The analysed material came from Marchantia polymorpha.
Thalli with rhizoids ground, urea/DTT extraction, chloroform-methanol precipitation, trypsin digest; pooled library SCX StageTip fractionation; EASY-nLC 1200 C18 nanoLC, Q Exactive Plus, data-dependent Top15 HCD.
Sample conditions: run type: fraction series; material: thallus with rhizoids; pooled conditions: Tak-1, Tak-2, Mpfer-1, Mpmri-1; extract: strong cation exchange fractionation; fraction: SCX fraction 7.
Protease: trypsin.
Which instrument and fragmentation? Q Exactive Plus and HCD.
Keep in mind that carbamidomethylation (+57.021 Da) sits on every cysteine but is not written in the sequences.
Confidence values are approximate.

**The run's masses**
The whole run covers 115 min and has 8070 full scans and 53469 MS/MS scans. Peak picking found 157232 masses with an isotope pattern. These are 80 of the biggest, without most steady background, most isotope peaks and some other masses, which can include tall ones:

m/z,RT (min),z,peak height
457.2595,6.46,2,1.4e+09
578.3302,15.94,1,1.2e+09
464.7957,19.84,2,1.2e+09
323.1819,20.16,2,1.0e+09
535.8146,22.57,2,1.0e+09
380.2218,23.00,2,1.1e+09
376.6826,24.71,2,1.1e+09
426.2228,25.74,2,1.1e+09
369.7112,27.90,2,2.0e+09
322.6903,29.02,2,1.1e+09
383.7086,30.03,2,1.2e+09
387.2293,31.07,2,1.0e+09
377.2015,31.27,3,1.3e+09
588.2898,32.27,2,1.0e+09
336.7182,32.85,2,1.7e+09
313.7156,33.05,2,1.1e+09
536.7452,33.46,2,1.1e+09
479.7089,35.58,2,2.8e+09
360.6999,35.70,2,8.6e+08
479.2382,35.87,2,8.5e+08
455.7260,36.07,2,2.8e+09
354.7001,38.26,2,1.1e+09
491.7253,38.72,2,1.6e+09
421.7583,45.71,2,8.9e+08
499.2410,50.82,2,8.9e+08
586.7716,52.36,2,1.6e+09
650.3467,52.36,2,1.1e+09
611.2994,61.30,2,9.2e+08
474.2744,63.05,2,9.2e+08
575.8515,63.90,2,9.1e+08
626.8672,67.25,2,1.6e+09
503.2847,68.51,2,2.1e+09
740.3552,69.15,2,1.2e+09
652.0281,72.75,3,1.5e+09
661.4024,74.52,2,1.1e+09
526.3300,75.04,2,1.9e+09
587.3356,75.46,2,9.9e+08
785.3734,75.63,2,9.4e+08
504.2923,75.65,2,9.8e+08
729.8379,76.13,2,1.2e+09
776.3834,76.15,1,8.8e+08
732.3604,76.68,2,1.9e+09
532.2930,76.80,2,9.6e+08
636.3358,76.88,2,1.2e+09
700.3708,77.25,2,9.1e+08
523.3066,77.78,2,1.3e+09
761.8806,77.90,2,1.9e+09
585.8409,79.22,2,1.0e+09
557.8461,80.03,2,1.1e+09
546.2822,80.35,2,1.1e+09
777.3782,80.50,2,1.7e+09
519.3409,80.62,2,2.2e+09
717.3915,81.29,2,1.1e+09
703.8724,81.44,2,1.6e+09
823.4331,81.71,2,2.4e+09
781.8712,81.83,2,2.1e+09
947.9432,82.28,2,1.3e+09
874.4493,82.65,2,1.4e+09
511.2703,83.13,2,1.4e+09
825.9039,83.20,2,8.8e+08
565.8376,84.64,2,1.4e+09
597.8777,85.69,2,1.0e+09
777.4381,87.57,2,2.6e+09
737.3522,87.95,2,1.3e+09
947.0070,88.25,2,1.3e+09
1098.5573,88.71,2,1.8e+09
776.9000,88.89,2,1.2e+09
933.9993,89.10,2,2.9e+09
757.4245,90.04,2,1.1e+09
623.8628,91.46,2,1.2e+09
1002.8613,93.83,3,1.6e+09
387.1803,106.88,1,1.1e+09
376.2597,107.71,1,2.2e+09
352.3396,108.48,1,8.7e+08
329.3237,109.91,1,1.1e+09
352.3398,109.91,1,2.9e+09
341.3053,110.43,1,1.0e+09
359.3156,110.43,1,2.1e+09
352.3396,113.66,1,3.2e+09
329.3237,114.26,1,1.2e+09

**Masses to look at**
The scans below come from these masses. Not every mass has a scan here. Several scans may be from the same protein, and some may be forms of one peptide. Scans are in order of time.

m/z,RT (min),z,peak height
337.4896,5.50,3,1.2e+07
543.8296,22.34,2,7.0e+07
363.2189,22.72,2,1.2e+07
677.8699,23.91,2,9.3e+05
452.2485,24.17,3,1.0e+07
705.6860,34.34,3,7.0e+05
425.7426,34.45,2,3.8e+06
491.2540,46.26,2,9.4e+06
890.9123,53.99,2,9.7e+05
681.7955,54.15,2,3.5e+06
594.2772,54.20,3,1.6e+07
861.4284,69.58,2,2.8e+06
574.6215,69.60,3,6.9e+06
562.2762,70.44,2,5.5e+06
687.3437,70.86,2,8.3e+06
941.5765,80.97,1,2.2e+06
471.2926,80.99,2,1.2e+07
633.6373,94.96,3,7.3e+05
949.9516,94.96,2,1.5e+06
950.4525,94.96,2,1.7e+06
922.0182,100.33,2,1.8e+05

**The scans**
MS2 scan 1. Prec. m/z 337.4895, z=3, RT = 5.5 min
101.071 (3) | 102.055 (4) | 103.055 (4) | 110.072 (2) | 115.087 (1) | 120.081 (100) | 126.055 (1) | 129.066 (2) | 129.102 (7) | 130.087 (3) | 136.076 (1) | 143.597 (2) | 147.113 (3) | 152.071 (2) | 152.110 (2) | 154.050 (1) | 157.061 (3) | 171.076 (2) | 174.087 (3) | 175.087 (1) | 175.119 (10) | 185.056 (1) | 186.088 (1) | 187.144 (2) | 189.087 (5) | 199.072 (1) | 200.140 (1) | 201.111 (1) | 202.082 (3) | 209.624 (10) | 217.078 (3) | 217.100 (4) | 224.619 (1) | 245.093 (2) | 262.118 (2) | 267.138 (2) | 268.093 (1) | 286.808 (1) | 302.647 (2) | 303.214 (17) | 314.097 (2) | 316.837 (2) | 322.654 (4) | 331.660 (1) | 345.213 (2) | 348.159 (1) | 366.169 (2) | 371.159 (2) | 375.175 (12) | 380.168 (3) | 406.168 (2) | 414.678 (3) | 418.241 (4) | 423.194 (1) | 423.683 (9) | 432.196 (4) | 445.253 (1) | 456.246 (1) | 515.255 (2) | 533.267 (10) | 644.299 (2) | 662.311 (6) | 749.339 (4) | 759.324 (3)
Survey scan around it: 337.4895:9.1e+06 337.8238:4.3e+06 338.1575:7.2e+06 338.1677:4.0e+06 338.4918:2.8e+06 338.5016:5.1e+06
Annotated peaks: 175.119: y1, 303.214: y2, 152.110: y2²⁺, 418.241: y3, 209.624: y3²⁺, 533.267: y4, 267.138: y4²⁺, 662.311: y5, 331.660: y5²⁺, 749.339: y6, 375.175: y6²⁺, 432.196: y7²⁺, 262.118: b2, 143.597: y2-NH3²⁺, 201.111: y3-NH3²⁺, 515.255: y4-H2O, 644.299: y5-H2O, 322.654: y5-H2O²⁺, 366.169: y6-H2O²⁺, 423.194: y7-H2O²⁺, 423.683: y7-NH3²⁺, 245.093: b2-NH3, 174.087: internal NS-CO, 202.082: internal NS, 102.055: Imm-E, 120.081: Imm-F
Likeliest peptide: FNSEDDKR
Assignment confidence: confident, 99%
From: UBA domain-containing protein (Mp_4g20960, A0AAF6BC59)

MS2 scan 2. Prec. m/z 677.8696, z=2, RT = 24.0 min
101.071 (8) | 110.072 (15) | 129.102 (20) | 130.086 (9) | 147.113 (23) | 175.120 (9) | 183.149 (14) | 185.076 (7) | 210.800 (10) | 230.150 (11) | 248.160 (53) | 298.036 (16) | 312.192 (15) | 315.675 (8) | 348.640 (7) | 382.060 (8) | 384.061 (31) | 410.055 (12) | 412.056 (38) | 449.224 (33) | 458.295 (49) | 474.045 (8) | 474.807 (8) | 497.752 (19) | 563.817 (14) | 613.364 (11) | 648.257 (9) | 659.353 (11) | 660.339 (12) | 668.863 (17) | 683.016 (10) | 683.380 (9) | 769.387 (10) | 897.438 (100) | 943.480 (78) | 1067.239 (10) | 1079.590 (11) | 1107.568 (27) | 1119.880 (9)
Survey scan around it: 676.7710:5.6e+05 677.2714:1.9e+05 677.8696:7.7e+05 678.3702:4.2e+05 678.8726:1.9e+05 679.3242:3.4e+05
Annotated peaks: 147.113: y1, 248.160: y2, 458.295: y4, 563.817: y10²⁺, 769.387: b7, 897.438: b8, 449.224: b8²⁺, 497.752: b9²⁺, 1107.568: b10, 129.102: y1-H2O, 130.086: y1-NH3, 230.150: y2-H2O, 1079.590: a10, 668.863: prec-H2O²⁺, 312.192: internal PIT, 101.071: Imm-Q
Likeliest peptide: VEREPSAQPITK
Assignment confidence: confident, 99%
From: mitogen-activated protein kinase (AXG93_2852s1230, A0A176WKL4)

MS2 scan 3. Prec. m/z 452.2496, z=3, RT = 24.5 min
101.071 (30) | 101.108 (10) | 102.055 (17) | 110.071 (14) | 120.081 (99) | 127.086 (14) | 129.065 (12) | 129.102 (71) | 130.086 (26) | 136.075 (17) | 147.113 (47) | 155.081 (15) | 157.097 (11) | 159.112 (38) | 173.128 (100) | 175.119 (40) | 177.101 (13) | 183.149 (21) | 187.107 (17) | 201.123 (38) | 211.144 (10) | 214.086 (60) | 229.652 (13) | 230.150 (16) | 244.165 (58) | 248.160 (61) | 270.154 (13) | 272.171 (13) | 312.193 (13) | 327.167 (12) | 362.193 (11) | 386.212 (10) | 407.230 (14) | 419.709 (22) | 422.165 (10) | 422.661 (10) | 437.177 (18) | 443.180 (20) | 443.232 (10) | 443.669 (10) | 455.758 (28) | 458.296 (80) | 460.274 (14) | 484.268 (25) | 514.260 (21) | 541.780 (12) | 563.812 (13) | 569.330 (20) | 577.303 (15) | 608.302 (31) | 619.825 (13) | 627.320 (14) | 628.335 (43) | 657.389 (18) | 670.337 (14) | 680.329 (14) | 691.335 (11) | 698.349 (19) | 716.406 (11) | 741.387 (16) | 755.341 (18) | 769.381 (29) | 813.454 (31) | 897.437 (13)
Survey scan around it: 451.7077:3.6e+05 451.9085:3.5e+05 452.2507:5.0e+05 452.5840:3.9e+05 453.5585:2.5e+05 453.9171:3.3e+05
The same neutral mass as scan 2, at another charge. Shared peaks include scan 2's b7, b8, y1, y2, y4 and y10²⁺.
Annotated peaks: 147.113: y1, 248.160: y2, 458.296: y4, 229.652: y4²⁺, 657.389: y6, 563.812: y10²⁺, 628.335: y11²⁺, 514.260: b4, 698.349: b6, 769.381: b7, 897.437: b8, 129.102: y1-H2O, 130.086: y1-NH3, 230.150: y2-H2O, 569.330: y5-NH3, 619.825: y11-NH3²⁺, 680.329: b6-H2O, 201.123: a2, 741.387: a7, 312.193: internal PIT, 101.071: Imm-Q, 101.108: Imm-K, 102.055: Imm-E
Likeliest peptide: VEREPSAQPITK
Assignment confidence: confident, 99%
From: mitogen-activated protein kinase (AXG93_2852s1230, A0A176WKL4)

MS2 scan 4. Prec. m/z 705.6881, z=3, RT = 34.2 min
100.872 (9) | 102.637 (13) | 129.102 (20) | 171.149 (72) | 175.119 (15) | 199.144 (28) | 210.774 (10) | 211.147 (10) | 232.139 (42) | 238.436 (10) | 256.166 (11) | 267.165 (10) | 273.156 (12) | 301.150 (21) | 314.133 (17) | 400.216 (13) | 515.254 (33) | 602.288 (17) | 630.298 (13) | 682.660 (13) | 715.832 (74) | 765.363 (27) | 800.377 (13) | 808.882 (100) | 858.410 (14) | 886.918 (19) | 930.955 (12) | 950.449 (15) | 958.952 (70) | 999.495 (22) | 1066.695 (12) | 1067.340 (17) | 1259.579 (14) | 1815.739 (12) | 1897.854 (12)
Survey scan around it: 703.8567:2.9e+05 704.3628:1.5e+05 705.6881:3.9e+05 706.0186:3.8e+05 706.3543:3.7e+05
Annotated peaks: 175.119: y1, 232.139: y2, 515.254: y5, 1259.579: y14, 630.298: y14²⁺, 715.832: y16²⁺, 765.363: y17²⁺, 808.882: y18²⁺, 858.410: y19²⁺, 886.918: y20²⁺, 958.952: y22²⁺, 199.144: b2, 256.166: b3, 400.216: b5, 314.133: y6-NH3²⁺, 800.377: y18-NH3²⁺, 950.449: y22-NH3²⁺, 999.495: y23-H2O²⁺, 171.149: a2, 301.150: internal VGSG
Likeliest peptide: VVGSGVSVGNGGGSAGTKEPADGR
Assignment confidence: probable, 90%
From: mitogen-activated protein kinase (AXG93_2852s1230, A0A176WKL4)

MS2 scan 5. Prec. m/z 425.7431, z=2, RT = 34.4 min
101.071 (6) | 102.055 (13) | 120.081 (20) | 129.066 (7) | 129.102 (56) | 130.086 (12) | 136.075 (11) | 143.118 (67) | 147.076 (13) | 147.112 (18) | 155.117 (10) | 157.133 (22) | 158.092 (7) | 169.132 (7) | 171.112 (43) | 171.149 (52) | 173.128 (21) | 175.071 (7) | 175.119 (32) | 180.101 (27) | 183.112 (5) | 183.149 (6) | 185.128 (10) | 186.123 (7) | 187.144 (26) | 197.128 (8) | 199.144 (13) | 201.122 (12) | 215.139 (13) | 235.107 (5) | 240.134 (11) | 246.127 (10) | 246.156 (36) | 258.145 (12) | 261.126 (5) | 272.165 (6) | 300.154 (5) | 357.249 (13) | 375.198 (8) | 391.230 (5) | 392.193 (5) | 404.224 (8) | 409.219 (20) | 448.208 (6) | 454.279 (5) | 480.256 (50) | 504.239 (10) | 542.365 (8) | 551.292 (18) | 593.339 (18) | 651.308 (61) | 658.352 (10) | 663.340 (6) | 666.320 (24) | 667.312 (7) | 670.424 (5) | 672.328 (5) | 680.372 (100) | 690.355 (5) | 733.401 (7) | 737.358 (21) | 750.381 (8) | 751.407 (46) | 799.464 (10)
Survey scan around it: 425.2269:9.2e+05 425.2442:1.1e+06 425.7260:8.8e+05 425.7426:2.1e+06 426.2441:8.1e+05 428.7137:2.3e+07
Annotated peaks: 175.119: y1, 246.156: y2, 409.219: y3, 480.256: y4, 593.339: y5, 680.372: y6, 751.407: y7, 171.112: b2, 258.145: b3, 158.092: y1-NH3, 392.193: y3-NH3, 663.340: y6-NH3, 733.401: y7-H2O, 240.134: b3-H2O, 658.352: b7-H2O, 143.118: a2, 157.133: internal LA-CO, 173.128: internal SL-CO, 183.112: internal SL-H2O, 185.128: internal LA, 201.122: internal SL, 235.107: internal AY, 136.075: Imm-Y
Likeliest peptide: VASLAYAR
Assignment confidence: confident, 99%
From: RRM domain-containing protein (MARPO_0031s0102, A0A2R6X7Q3)

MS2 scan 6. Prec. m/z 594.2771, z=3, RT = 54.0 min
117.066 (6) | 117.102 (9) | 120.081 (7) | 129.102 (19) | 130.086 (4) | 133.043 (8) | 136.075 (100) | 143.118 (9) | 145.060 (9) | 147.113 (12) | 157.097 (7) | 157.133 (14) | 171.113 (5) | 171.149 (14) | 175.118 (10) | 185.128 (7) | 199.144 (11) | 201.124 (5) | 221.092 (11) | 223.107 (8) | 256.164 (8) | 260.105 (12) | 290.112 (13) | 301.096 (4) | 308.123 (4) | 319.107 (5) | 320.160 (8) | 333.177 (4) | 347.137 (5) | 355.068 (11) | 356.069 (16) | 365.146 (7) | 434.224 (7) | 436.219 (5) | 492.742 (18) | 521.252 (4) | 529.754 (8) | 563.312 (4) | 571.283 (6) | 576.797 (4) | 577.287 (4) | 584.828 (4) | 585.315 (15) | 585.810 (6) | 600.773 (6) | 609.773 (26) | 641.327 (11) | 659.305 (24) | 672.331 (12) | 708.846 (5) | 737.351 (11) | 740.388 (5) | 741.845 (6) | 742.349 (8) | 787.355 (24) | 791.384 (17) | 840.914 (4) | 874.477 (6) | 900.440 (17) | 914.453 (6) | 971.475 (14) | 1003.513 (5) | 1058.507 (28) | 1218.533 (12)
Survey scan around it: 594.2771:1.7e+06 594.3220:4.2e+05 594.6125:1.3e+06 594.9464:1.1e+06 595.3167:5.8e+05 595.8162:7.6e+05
Annotated peaks: 147.113: y1, 333.177: y3, 434.224: y4, 571.283: y5, 672.331: y6, 787.355: y7, 900.440: y8, 971.475: y9, 1058.507: y10, 529.754: y10²⁺, 1218.533: y11, 609.773: y11²⁺, 659.305: y12²⁺, 708.846: y13²⁺, 737.351: y14²⁺, 145.060: b2, 308.123: b3, 365.146: b4, 129.102: y1-H2O, 130.086: y1-NH3, 600.773: y11-H2O²⁺, 290.112: b3-H2O, 347.137: b4-H2O, 117.066: a2, 157.097: internal GV, 157.133: internal AI-CO, 171.149: internal VV-CO, 185.128: internal AI, 199.144: internal VV, 221.092: internal YG, 256.164: internal GVV, 260.105: internal VC, 301.096: internal CSA-H2O, 319.107: internal CSA, 320.160: internal YGV, 133.043: Imm-C(cam), 136.075: Imm-Y
Likeliest peptide: GSYGVVCSAIDTHTGEK
Assignment confidence: confident, 99%
From: mitogen-activated protein kinase (AXG93_2852s1230, A0A176WKL4)

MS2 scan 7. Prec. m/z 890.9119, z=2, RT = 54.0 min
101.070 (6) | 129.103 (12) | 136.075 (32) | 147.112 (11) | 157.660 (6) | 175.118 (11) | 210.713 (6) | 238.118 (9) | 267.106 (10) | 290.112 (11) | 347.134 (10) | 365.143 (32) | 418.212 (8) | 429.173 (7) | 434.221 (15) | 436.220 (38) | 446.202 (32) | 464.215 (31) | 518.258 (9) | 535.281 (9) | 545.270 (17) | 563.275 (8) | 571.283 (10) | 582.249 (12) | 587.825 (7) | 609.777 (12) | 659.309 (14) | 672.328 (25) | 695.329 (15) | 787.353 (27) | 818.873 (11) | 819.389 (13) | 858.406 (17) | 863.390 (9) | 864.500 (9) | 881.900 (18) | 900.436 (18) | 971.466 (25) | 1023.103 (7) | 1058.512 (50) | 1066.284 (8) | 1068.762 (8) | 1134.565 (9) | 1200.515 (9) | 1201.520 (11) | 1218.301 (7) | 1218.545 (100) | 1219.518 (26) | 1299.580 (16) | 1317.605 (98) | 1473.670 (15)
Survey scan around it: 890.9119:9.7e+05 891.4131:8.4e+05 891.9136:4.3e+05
The same neutral mass as scan 6, in a different charge state and at about the same time. The peaks in common include scan 6's y6, y7, y8, y9, y10, y11, y11²⁺ and y12²⁺.
Annotated peaks: 147.112: y1, 434.221: y4, 571.283: y5, 672.328: y6, 787.353: y7, 900.436: y8, 971.466: y9, 1058.512: y10, 1218.545: y11, 609.777: y11²⁺, 1317.605: y12, 659.309: y12²⁺, 818.873: y15²⁺, 365.143: b4, 464.215: b5, 563.275: b6, 129.103: y1-H2O, 1200.515: y11-H2O, 1201.520: y11-NH3, 1299.580: y12-H2O, 290.112: b3-H2O, 347.134: b4-H2O, 446.202: b5-H2O, 545.270: b6-H2O, 436.220: a5, 535.281: a6, 881.900: prec-H2O²⁺, 136.075: Imm-Y
Likeliest peptide: GSYGVVCSAIDTHTGEK
Assignment confidence: confident, 99%
From: mitogen-activated protein kinase (AXG93_2852s1230, A0A176WKL4)

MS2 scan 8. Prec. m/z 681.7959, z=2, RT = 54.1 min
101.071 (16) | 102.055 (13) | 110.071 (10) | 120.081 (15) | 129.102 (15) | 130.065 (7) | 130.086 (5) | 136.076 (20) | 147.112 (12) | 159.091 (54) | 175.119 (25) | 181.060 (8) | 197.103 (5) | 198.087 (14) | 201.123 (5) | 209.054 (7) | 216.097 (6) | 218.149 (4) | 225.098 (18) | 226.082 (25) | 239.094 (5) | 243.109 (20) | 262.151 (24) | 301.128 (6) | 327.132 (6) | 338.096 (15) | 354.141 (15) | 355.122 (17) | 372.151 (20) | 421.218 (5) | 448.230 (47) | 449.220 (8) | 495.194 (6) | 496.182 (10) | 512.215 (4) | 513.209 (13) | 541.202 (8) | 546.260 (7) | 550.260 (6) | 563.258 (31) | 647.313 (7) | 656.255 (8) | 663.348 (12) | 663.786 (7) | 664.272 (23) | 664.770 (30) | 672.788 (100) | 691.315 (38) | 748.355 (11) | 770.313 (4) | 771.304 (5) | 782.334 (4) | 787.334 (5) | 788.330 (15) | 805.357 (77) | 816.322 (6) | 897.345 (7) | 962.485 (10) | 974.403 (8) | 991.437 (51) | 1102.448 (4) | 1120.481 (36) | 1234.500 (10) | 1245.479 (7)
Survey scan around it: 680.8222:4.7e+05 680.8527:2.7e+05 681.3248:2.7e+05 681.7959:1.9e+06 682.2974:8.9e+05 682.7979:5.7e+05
Annotated peaks: 175.119: y1, 262.151: y2, 448.230: y3, 563.258: y4, 691.315: y5, 805.357: y6, 991.437: y7, 1120.481: y8, 243.109: b2, 372.151: b3, 788.330: y6-NH3, 974.403: y7-NH3, 225.098: b2-H2O, 226.082: b2-NH3, 354.141: b3-H2O, 355.122: b3-NH3, 541.202: b4-NH3, 897.345: b7-H2O, 101.071: a1, 672.788: prec-H2O²⁺, 301.128: internal WN, 102.055: Imm-E, 159.091: Imm-W
Likeliest peptide: QNEWNQDWSR
Assignment confidence: confident, 99%
From: RRM domain-containing protein (MARPO_0031s0102, A0A2R6X7Q3)

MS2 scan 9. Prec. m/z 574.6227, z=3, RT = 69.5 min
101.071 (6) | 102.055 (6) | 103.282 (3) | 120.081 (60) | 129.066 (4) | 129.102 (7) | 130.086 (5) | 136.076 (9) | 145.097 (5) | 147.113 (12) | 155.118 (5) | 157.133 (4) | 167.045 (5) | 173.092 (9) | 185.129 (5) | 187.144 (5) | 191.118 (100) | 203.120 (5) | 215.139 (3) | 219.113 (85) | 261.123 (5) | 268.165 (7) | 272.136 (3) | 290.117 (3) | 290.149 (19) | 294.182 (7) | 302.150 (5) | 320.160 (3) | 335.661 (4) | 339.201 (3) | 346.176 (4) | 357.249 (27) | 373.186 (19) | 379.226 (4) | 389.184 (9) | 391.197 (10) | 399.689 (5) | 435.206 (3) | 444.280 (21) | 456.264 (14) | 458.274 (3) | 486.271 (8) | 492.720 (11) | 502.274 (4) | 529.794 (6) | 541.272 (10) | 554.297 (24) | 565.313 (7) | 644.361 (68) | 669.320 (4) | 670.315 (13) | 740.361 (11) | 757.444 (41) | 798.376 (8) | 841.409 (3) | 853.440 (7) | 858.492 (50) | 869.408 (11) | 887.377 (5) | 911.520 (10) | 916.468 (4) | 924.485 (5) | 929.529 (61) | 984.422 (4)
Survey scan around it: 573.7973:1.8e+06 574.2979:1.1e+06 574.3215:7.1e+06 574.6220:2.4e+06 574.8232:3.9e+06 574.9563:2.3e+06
Annotated peaks: 147.113: y1, 294.182: y2, 554.297: y4, 669.320: y5, 740.361: y6, 853.440: y7, 924.485: y8, 272.136: b2, 541.272: b5, 670.315: b6, 335.661: b6²⁺, 798.376: b7, 399.689: b7²⁺, 869.408: b8, 435.206: b8²⁺, 129.102: y1-H2O, 130.086: y1-NH3, 101.071: Imm-Q, 102.055: Imm-E, 120.081: Imm-F, 136.076: Imm-Y
Likeliest peptide: DRPTAEQALADPYFK
Assignment confidence: confident, 99%
From: mitogen-activated protein kinase (AXG93_2852s1230, A0A176WKL4)

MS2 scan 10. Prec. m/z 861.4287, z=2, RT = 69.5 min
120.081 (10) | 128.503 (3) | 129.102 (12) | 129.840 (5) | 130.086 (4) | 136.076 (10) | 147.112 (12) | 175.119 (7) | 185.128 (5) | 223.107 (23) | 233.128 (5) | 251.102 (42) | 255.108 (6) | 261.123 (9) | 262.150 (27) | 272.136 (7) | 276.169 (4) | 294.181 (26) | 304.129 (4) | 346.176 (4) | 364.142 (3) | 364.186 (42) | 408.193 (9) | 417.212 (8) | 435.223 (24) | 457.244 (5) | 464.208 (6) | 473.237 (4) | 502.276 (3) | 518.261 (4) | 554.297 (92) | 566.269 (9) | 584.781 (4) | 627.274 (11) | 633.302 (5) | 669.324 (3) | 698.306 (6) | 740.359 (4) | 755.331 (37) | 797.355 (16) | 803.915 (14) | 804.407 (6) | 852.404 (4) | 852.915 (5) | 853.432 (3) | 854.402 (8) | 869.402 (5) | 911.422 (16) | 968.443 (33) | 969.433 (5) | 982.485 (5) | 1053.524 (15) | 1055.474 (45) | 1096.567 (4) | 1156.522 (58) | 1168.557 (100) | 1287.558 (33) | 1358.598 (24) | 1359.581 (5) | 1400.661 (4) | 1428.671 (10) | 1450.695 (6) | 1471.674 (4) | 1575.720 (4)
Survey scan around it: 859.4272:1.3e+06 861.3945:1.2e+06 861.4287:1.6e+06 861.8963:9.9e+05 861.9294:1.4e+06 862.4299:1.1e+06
The same neutral mass as scan 9, in a different charge state and at about the same time. The peaks in common include that scan's b2, b8, y1, y2, y4, y5, y6 and y7.
Annotated peaks: 147.112: y1, 294.181: y2, 457.244: y3, 554.297: y4, 669.324: y5, 740.359: y6, 853.432: y7, 1450.695: y13, 803.915: y14²⁺, 272.136: b2, 869.402: b8, 982.485: b9, 1053.524: b10, 1168.557: b11, 584.781: b11²⁺, 633.302: b12²⁺, 1428.671: b13, 1575.720: b14, 129.102: y1-H2O, 130.086: y1-NH3, 276.169: y2-H2O, 255.108: b2-NH3, 518.261: b10-H2O²⁺, 852.915: prec-NH3²⁺, 408.193: internal PYF, 120.081: Imm-F, 136.076: Imm-Y
Likeliest peptide: DRPTAEQALADPYFK
Assignment confidence: confident, 99%
From: mitogen-activated protein kinase (AXG93_2852s1230, A0A176WKL4)
Apparently also in the isolation window: SYLAMTSGGVGAYSDSR/2 at m/z 861.39, with 175.119: y1, 251.102: b2, 262.150: y2, 364.186: b3, 435.223: b4, 464.208: y4, 627.274: y5, 698.306: y6, 755.331: y7, 854.402: y8, 911.422: y9, 968.443: y10, 1055.474: y11, 1156.522: y12, 1287.558: y13, 1358.598: y14, 1471.674: y15

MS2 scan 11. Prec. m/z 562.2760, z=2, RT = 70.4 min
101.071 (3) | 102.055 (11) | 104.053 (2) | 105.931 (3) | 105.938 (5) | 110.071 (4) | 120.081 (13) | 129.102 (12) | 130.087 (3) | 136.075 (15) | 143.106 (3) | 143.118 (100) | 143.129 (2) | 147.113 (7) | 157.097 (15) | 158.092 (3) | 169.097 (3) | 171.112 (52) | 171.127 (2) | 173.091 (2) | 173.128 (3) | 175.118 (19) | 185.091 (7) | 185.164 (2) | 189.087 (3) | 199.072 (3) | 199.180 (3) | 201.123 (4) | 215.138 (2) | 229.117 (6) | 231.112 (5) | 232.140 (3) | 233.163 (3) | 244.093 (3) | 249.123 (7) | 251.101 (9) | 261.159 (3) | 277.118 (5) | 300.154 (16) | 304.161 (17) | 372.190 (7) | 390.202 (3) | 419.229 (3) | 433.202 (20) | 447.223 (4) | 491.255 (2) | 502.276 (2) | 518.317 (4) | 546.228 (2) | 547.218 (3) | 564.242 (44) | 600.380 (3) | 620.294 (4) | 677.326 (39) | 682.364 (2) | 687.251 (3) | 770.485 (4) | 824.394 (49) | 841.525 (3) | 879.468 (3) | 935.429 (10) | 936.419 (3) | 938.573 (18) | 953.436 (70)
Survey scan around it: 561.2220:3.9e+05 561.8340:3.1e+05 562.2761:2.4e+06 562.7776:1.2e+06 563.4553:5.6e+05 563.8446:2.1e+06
Annotated peaks: 175.118: y1, 304.161: y2, 433.202: y3, 564.242: y4, 677.326: y5, 824.394: y6, 953.436: y7, 171.112: b2, 300.154: b3, 447.223: b4, 158.092: y1-NH3, 546.228: y4-H2O, 547.218: y4-NH3, 935.429: y7-H2O, 936.419: y7-NH3, 143.118: a2, 419.229: a4, 201.123: internal VE-CO, 229.117: internal VE, 233.163: internal FL-CO, 249.123: internal EF-CO, 261.159: internal FL, 277.118: internal EF, 372.190: internal EFL-H2O, 390.202: internal EFL, 102.055: Imm-E, 104.053: Imm-M, 120.081: Imm-F
Likeliest peptide: AVEFLMEER
Assignment confidence: confident, 99%
From: UBA domain-containing protein (Mp_4g20960, A0AAF6BC59)

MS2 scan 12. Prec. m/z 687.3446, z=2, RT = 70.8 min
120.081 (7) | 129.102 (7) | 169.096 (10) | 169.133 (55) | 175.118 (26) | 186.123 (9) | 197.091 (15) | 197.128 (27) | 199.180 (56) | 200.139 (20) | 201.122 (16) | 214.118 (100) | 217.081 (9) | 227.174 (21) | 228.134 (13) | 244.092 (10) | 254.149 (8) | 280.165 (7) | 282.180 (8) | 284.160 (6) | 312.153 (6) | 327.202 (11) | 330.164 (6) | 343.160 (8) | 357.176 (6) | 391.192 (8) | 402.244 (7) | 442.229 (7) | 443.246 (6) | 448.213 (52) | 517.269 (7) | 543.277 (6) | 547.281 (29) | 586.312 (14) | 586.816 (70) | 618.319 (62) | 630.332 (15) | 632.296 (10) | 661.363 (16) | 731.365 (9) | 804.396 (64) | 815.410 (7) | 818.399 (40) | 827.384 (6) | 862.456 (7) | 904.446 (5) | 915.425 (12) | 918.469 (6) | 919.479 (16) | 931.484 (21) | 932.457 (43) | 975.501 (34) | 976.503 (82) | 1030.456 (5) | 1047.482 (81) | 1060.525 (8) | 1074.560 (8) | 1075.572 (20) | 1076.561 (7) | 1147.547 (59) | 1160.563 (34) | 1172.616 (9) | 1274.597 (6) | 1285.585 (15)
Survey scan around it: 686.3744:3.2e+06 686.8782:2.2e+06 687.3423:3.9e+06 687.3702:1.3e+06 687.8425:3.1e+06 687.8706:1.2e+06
Annotated peaks: 175.118: y1, 391.192: y3, 448.213: y4, 547.281: y5, 618.319: y6, 804.396: y7, 932.457: y8, 1047.482: y9, 1160.563: y10, 1274.597: y11, 214.118: b2, 327.202: b3, 442.229: b4, 915.425: y8-NH3, 1030.456: y9-NH3, 197.091: b2-NH3, 186.123: a2, 200.139: internal NI-CO, 217.081: internal SE, 228.134: internal NI, 244.092: internal DQ, 343.160: internal NID, 357.176: internal IDQ
Likeliest peptide: VNIDQWAVGSER
Assignment confidence: confident, 99%
From: RRM domain-containing protein (MARPO_0031s0102, A0A2R6X7Q3)

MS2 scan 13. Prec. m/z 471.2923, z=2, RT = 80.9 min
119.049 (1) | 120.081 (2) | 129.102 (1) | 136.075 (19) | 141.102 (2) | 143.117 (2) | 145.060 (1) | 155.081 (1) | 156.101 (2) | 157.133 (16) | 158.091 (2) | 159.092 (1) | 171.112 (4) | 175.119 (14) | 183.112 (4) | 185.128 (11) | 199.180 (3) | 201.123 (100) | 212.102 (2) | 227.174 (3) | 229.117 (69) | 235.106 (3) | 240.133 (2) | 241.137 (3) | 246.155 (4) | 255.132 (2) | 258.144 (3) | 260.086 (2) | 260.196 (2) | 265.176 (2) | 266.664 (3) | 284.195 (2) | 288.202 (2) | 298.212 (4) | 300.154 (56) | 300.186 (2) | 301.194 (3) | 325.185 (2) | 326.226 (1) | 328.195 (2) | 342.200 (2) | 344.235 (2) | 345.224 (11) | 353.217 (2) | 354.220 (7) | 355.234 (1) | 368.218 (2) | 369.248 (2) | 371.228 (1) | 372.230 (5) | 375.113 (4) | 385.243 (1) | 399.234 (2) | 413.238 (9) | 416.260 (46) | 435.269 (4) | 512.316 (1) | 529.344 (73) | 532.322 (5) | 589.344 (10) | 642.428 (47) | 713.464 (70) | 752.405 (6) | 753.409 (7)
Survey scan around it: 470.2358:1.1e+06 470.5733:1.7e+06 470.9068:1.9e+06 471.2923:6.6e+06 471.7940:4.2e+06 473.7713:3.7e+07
Annotated peaks: 175.119: y1, 246.155: y2, 345.224: y3, 416.260: y4, 529.344: y5, 265.176: y5²⁺, 642.428: y6, 713.464: y7, 229.117: b2, 300.154: b3, 413.238: b4, 158.091: y1-NH3, 328.195: y3-NH3, 399.234: y4-NH3, 512.316: y5-NH3, 201.123: a2, 385.243: a4, 143.117: internal AV-CO, 157.133: internal LA-CO, 171.112: internal AV, 185.128: internal LA, 199.180: internal LL-CO, 227.174: internal LL, 284.195: internal LAV, 298.212: internal LAL, 355.234: internal LAVA, 369.248: internal ALLA
Likeliest peptide: DLALLAVAR
Assignment confidence: confident, 99%
From: UBA domain-containing protein (Mp_4g20960, A0AAF6BC59)

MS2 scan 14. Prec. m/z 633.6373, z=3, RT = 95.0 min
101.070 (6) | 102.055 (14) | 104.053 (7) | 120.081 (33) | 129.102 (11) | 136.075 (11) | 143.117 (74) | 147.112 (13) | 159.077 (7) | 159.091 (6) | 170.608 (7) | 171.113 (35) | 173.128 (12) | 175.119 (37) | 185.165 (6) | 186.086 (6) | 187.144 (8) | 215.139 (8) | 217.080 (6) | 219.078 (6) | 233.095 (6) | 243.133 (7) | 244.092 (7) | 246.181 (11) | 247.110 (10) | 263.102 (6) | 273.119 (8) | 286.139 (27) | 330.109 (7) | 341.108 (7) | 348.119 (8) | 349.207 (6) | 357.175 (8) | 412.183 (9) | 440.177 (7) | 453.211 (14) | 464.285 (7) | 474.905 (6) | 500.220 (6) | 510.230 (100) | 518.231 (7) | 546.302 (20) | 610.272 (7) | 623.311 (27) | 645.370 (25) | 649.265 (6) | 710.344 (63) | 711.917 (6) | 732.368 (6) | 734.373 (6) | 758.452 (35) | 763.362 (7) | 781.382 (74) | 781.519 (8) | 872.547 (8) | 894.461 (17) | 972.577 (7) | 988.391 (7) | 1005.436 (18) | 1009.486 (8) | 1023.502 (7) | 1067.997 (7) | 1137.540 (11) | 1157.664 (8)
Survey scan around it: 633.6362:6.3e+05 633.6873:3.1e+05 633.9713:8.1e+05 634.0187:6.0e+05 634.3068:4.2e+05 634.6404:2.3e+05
Annotated peaks: 175.119: y1, 453.211: y3, 510.230: y4, 623.311: y5, 710.344: y6, 781.382: y7, 894.461: y8, 1023.502: y9, 1137.540: y10, 171.113: b2, 286.139: b3, 518.231: b5, 649.265: b6, 1005.436: b9, 273.119: y2-NH3, 763.362: y7-H2O, 500.220: b5-H2O, 143.117: a2, 159.077: internal AS, 215.139: internal EL-CO, 233.095: internal MT, 243.133: internal EL, 244.092: internal NE, 330.109: internal DMT-H2O, 348.119: internal DMT, 357.175: internal LNE, 102.055: Imm-E, 104.053: Imm-M, 136.075: Imm-Y
Likeliest peptide: AVDMTMLNELASIGYDR
Assignment confidence: confident, 99%
From: a variant or close relative of UBA domain-containing protein (Mp_4g20960, A0AAF6BC59)

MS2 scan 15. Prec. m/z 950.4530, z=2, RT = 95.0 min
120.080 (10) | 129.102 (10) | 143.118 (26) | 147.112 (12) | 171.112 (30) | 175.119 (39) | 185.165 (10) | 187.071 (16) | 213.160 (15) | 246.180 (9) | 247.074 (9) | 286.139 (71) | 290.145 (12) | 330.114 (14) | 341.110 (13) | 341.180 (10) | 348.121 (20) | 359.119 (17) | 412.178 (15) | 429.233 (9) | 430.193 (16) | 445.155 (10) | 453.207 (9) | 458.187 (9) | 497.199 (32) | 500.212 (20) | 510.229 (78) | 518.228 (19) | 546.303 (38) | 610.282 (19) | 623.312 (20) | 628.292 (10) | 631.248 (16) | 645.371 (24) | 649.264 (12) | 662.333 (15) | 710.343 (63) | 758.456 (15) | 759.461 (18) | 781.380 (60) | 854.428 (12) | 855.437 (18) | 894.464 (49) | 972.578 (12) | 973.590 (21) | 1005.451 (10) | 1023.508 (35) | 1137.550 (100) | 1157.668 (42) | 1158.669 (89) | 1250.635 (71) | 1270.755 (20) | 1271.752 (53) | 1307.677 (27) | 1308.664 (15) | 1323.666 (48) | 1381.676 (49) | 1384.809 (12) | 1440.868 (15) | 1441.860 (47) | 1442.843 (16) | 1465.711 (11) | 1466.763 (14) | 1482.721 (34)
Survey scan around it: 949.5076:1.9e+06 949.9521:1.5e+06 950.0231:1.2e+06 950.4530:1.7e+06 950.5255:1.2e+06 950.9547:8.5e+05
Annotated peaks: 175.119: y1, 290.145: y2, 453.207: y3, 510.229: y4, 623.312: y5, 710.343: y6, 781.380: y7, 894.464: y8, 1023.508: y9, 1137.550: y10, 1250.635: y11, 1381.676: y12, 1482.721: y13, 171.112: b2, 286.139: b3, 518.228: b5, 649.264: b6, 500.212: b5-H2O, 143.118: a2, 247.074: internal DM, 330.114: internal DMT-H2O, 348.121: internal DMT
Likeliest peptide: AVDMTMLNELASIGYDR picked at isotope +1
Assignment confidence: confident, 99%
From: a variant or close relative of UBA domain-containing protein (Mp_4g20960, A0AAF6BC59)

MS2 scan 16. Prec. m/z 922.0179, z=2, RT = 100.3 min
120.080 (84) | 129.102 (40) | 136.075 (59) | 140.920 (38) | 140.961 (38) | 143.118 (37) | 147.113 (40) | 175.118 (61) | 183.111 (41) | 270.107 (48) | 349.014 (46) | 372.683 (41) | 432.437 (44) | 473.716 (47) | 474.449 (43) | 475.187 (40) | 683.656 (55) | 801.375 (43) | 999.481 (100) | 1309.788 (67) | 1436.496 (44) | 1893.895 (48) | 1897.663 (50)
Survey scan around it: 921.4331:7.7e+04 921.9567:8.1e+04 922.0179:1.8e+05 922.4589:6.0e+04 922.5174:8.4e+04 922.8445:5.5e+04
Annotated peaks: -
Likeliest peptide: none found

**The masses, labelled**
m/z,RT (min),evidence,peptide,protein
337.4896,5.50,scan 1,FNSEDDKR,UBA domain-containing protein (A0AAF6BC59)
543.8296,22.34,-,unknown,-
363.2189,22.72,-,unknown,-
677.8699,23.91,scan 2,VEREPSAQPITK,mitogen-activated protein kinase (A0A176WKL4)
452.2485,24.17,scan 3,VEREPSAQPITK,mitogen-activated protein kinase (A0A176WKL4)
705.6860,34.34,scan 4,VVGSGVSVGNGGGSAGTKEPADGR,mitogen-activated protein kinase (A0A176WKL4)
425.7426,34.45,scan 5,VASLAYAR,RRM domain-containing protein (A0A2R6X7Q3)
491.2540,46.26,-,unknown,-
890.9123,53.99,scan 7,GSYGVVCSAIDTHTGEK,mitogen-activated protein kinase (A0A176WKL4)
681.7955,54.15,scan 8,QNEWNQDWSR,RRM domain-containing protein (A0A2R6X7Q3)
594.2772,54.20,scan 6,GSYGVVCSAIDTHTGEK,mitogen-activated protein kinase (A0A176WKL4)
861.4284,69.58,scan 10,DRPTAEQALADPYFK,mitogen-activated protein kinase (A0A176WKL4)
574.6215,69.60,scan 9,DRPTAEQALADPYFK,mitogen-activated protein kinase (A0A176WKL4)
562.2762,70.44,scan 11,AVEFLMEER,UBA domain-containing protein (A0AAF6BC59)
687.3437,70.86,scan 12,VNIDQWAVGSER,RRM domain-containing protein (A0A2R6X7Q3)
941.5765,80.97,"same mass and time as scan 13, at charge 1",DLALLAVAR,UBA domain-containing protein (A0AAF6BC59)
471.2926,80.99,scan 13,DLALLAVAR,UBA domain-containing protein (A0AAF6BC59)
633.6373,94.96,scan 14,AVDMTMLNELASIGYDR,a variant or close relative of UBA domain-containing protein (A0AAF6BC59)
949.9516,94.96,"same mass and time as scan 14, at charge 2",AVDMTMLNELASIGYDR,a variant or close relative of UBA domain-containing protein (A0AAF6BC59)
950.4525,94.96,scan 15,AVDMTMLNELASIGYDR picked at isotope +1,a variant or close relative of UBA domain-containing protein (A0AAF6BC59)
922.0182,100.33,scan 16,unknown,-

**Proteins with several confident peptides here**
- Scans 1, 11, 13, 14 and 15: 4 peptides of UBA domain-containing protein (Mp_4g20960, A0AAF6BC59) or of its close relatives.
- Scans 2, 3, 4, 6, 7, 9 and 10: 4 peptides of mitogen-activated protein kinase (AXG93_2852s1230, A0A176WKL4). These scans cover residues 256-272, 544-558, 563-574 and 721-744 of its 812 residues.
- Scans 5, 8 and 12: 3 peptides of RRM domain-containing protein (MARPO_0031s0102, A0A2R6X7Q3). These scans cover residues 108-117, 124-135 and 950-957 of its 1062 residues.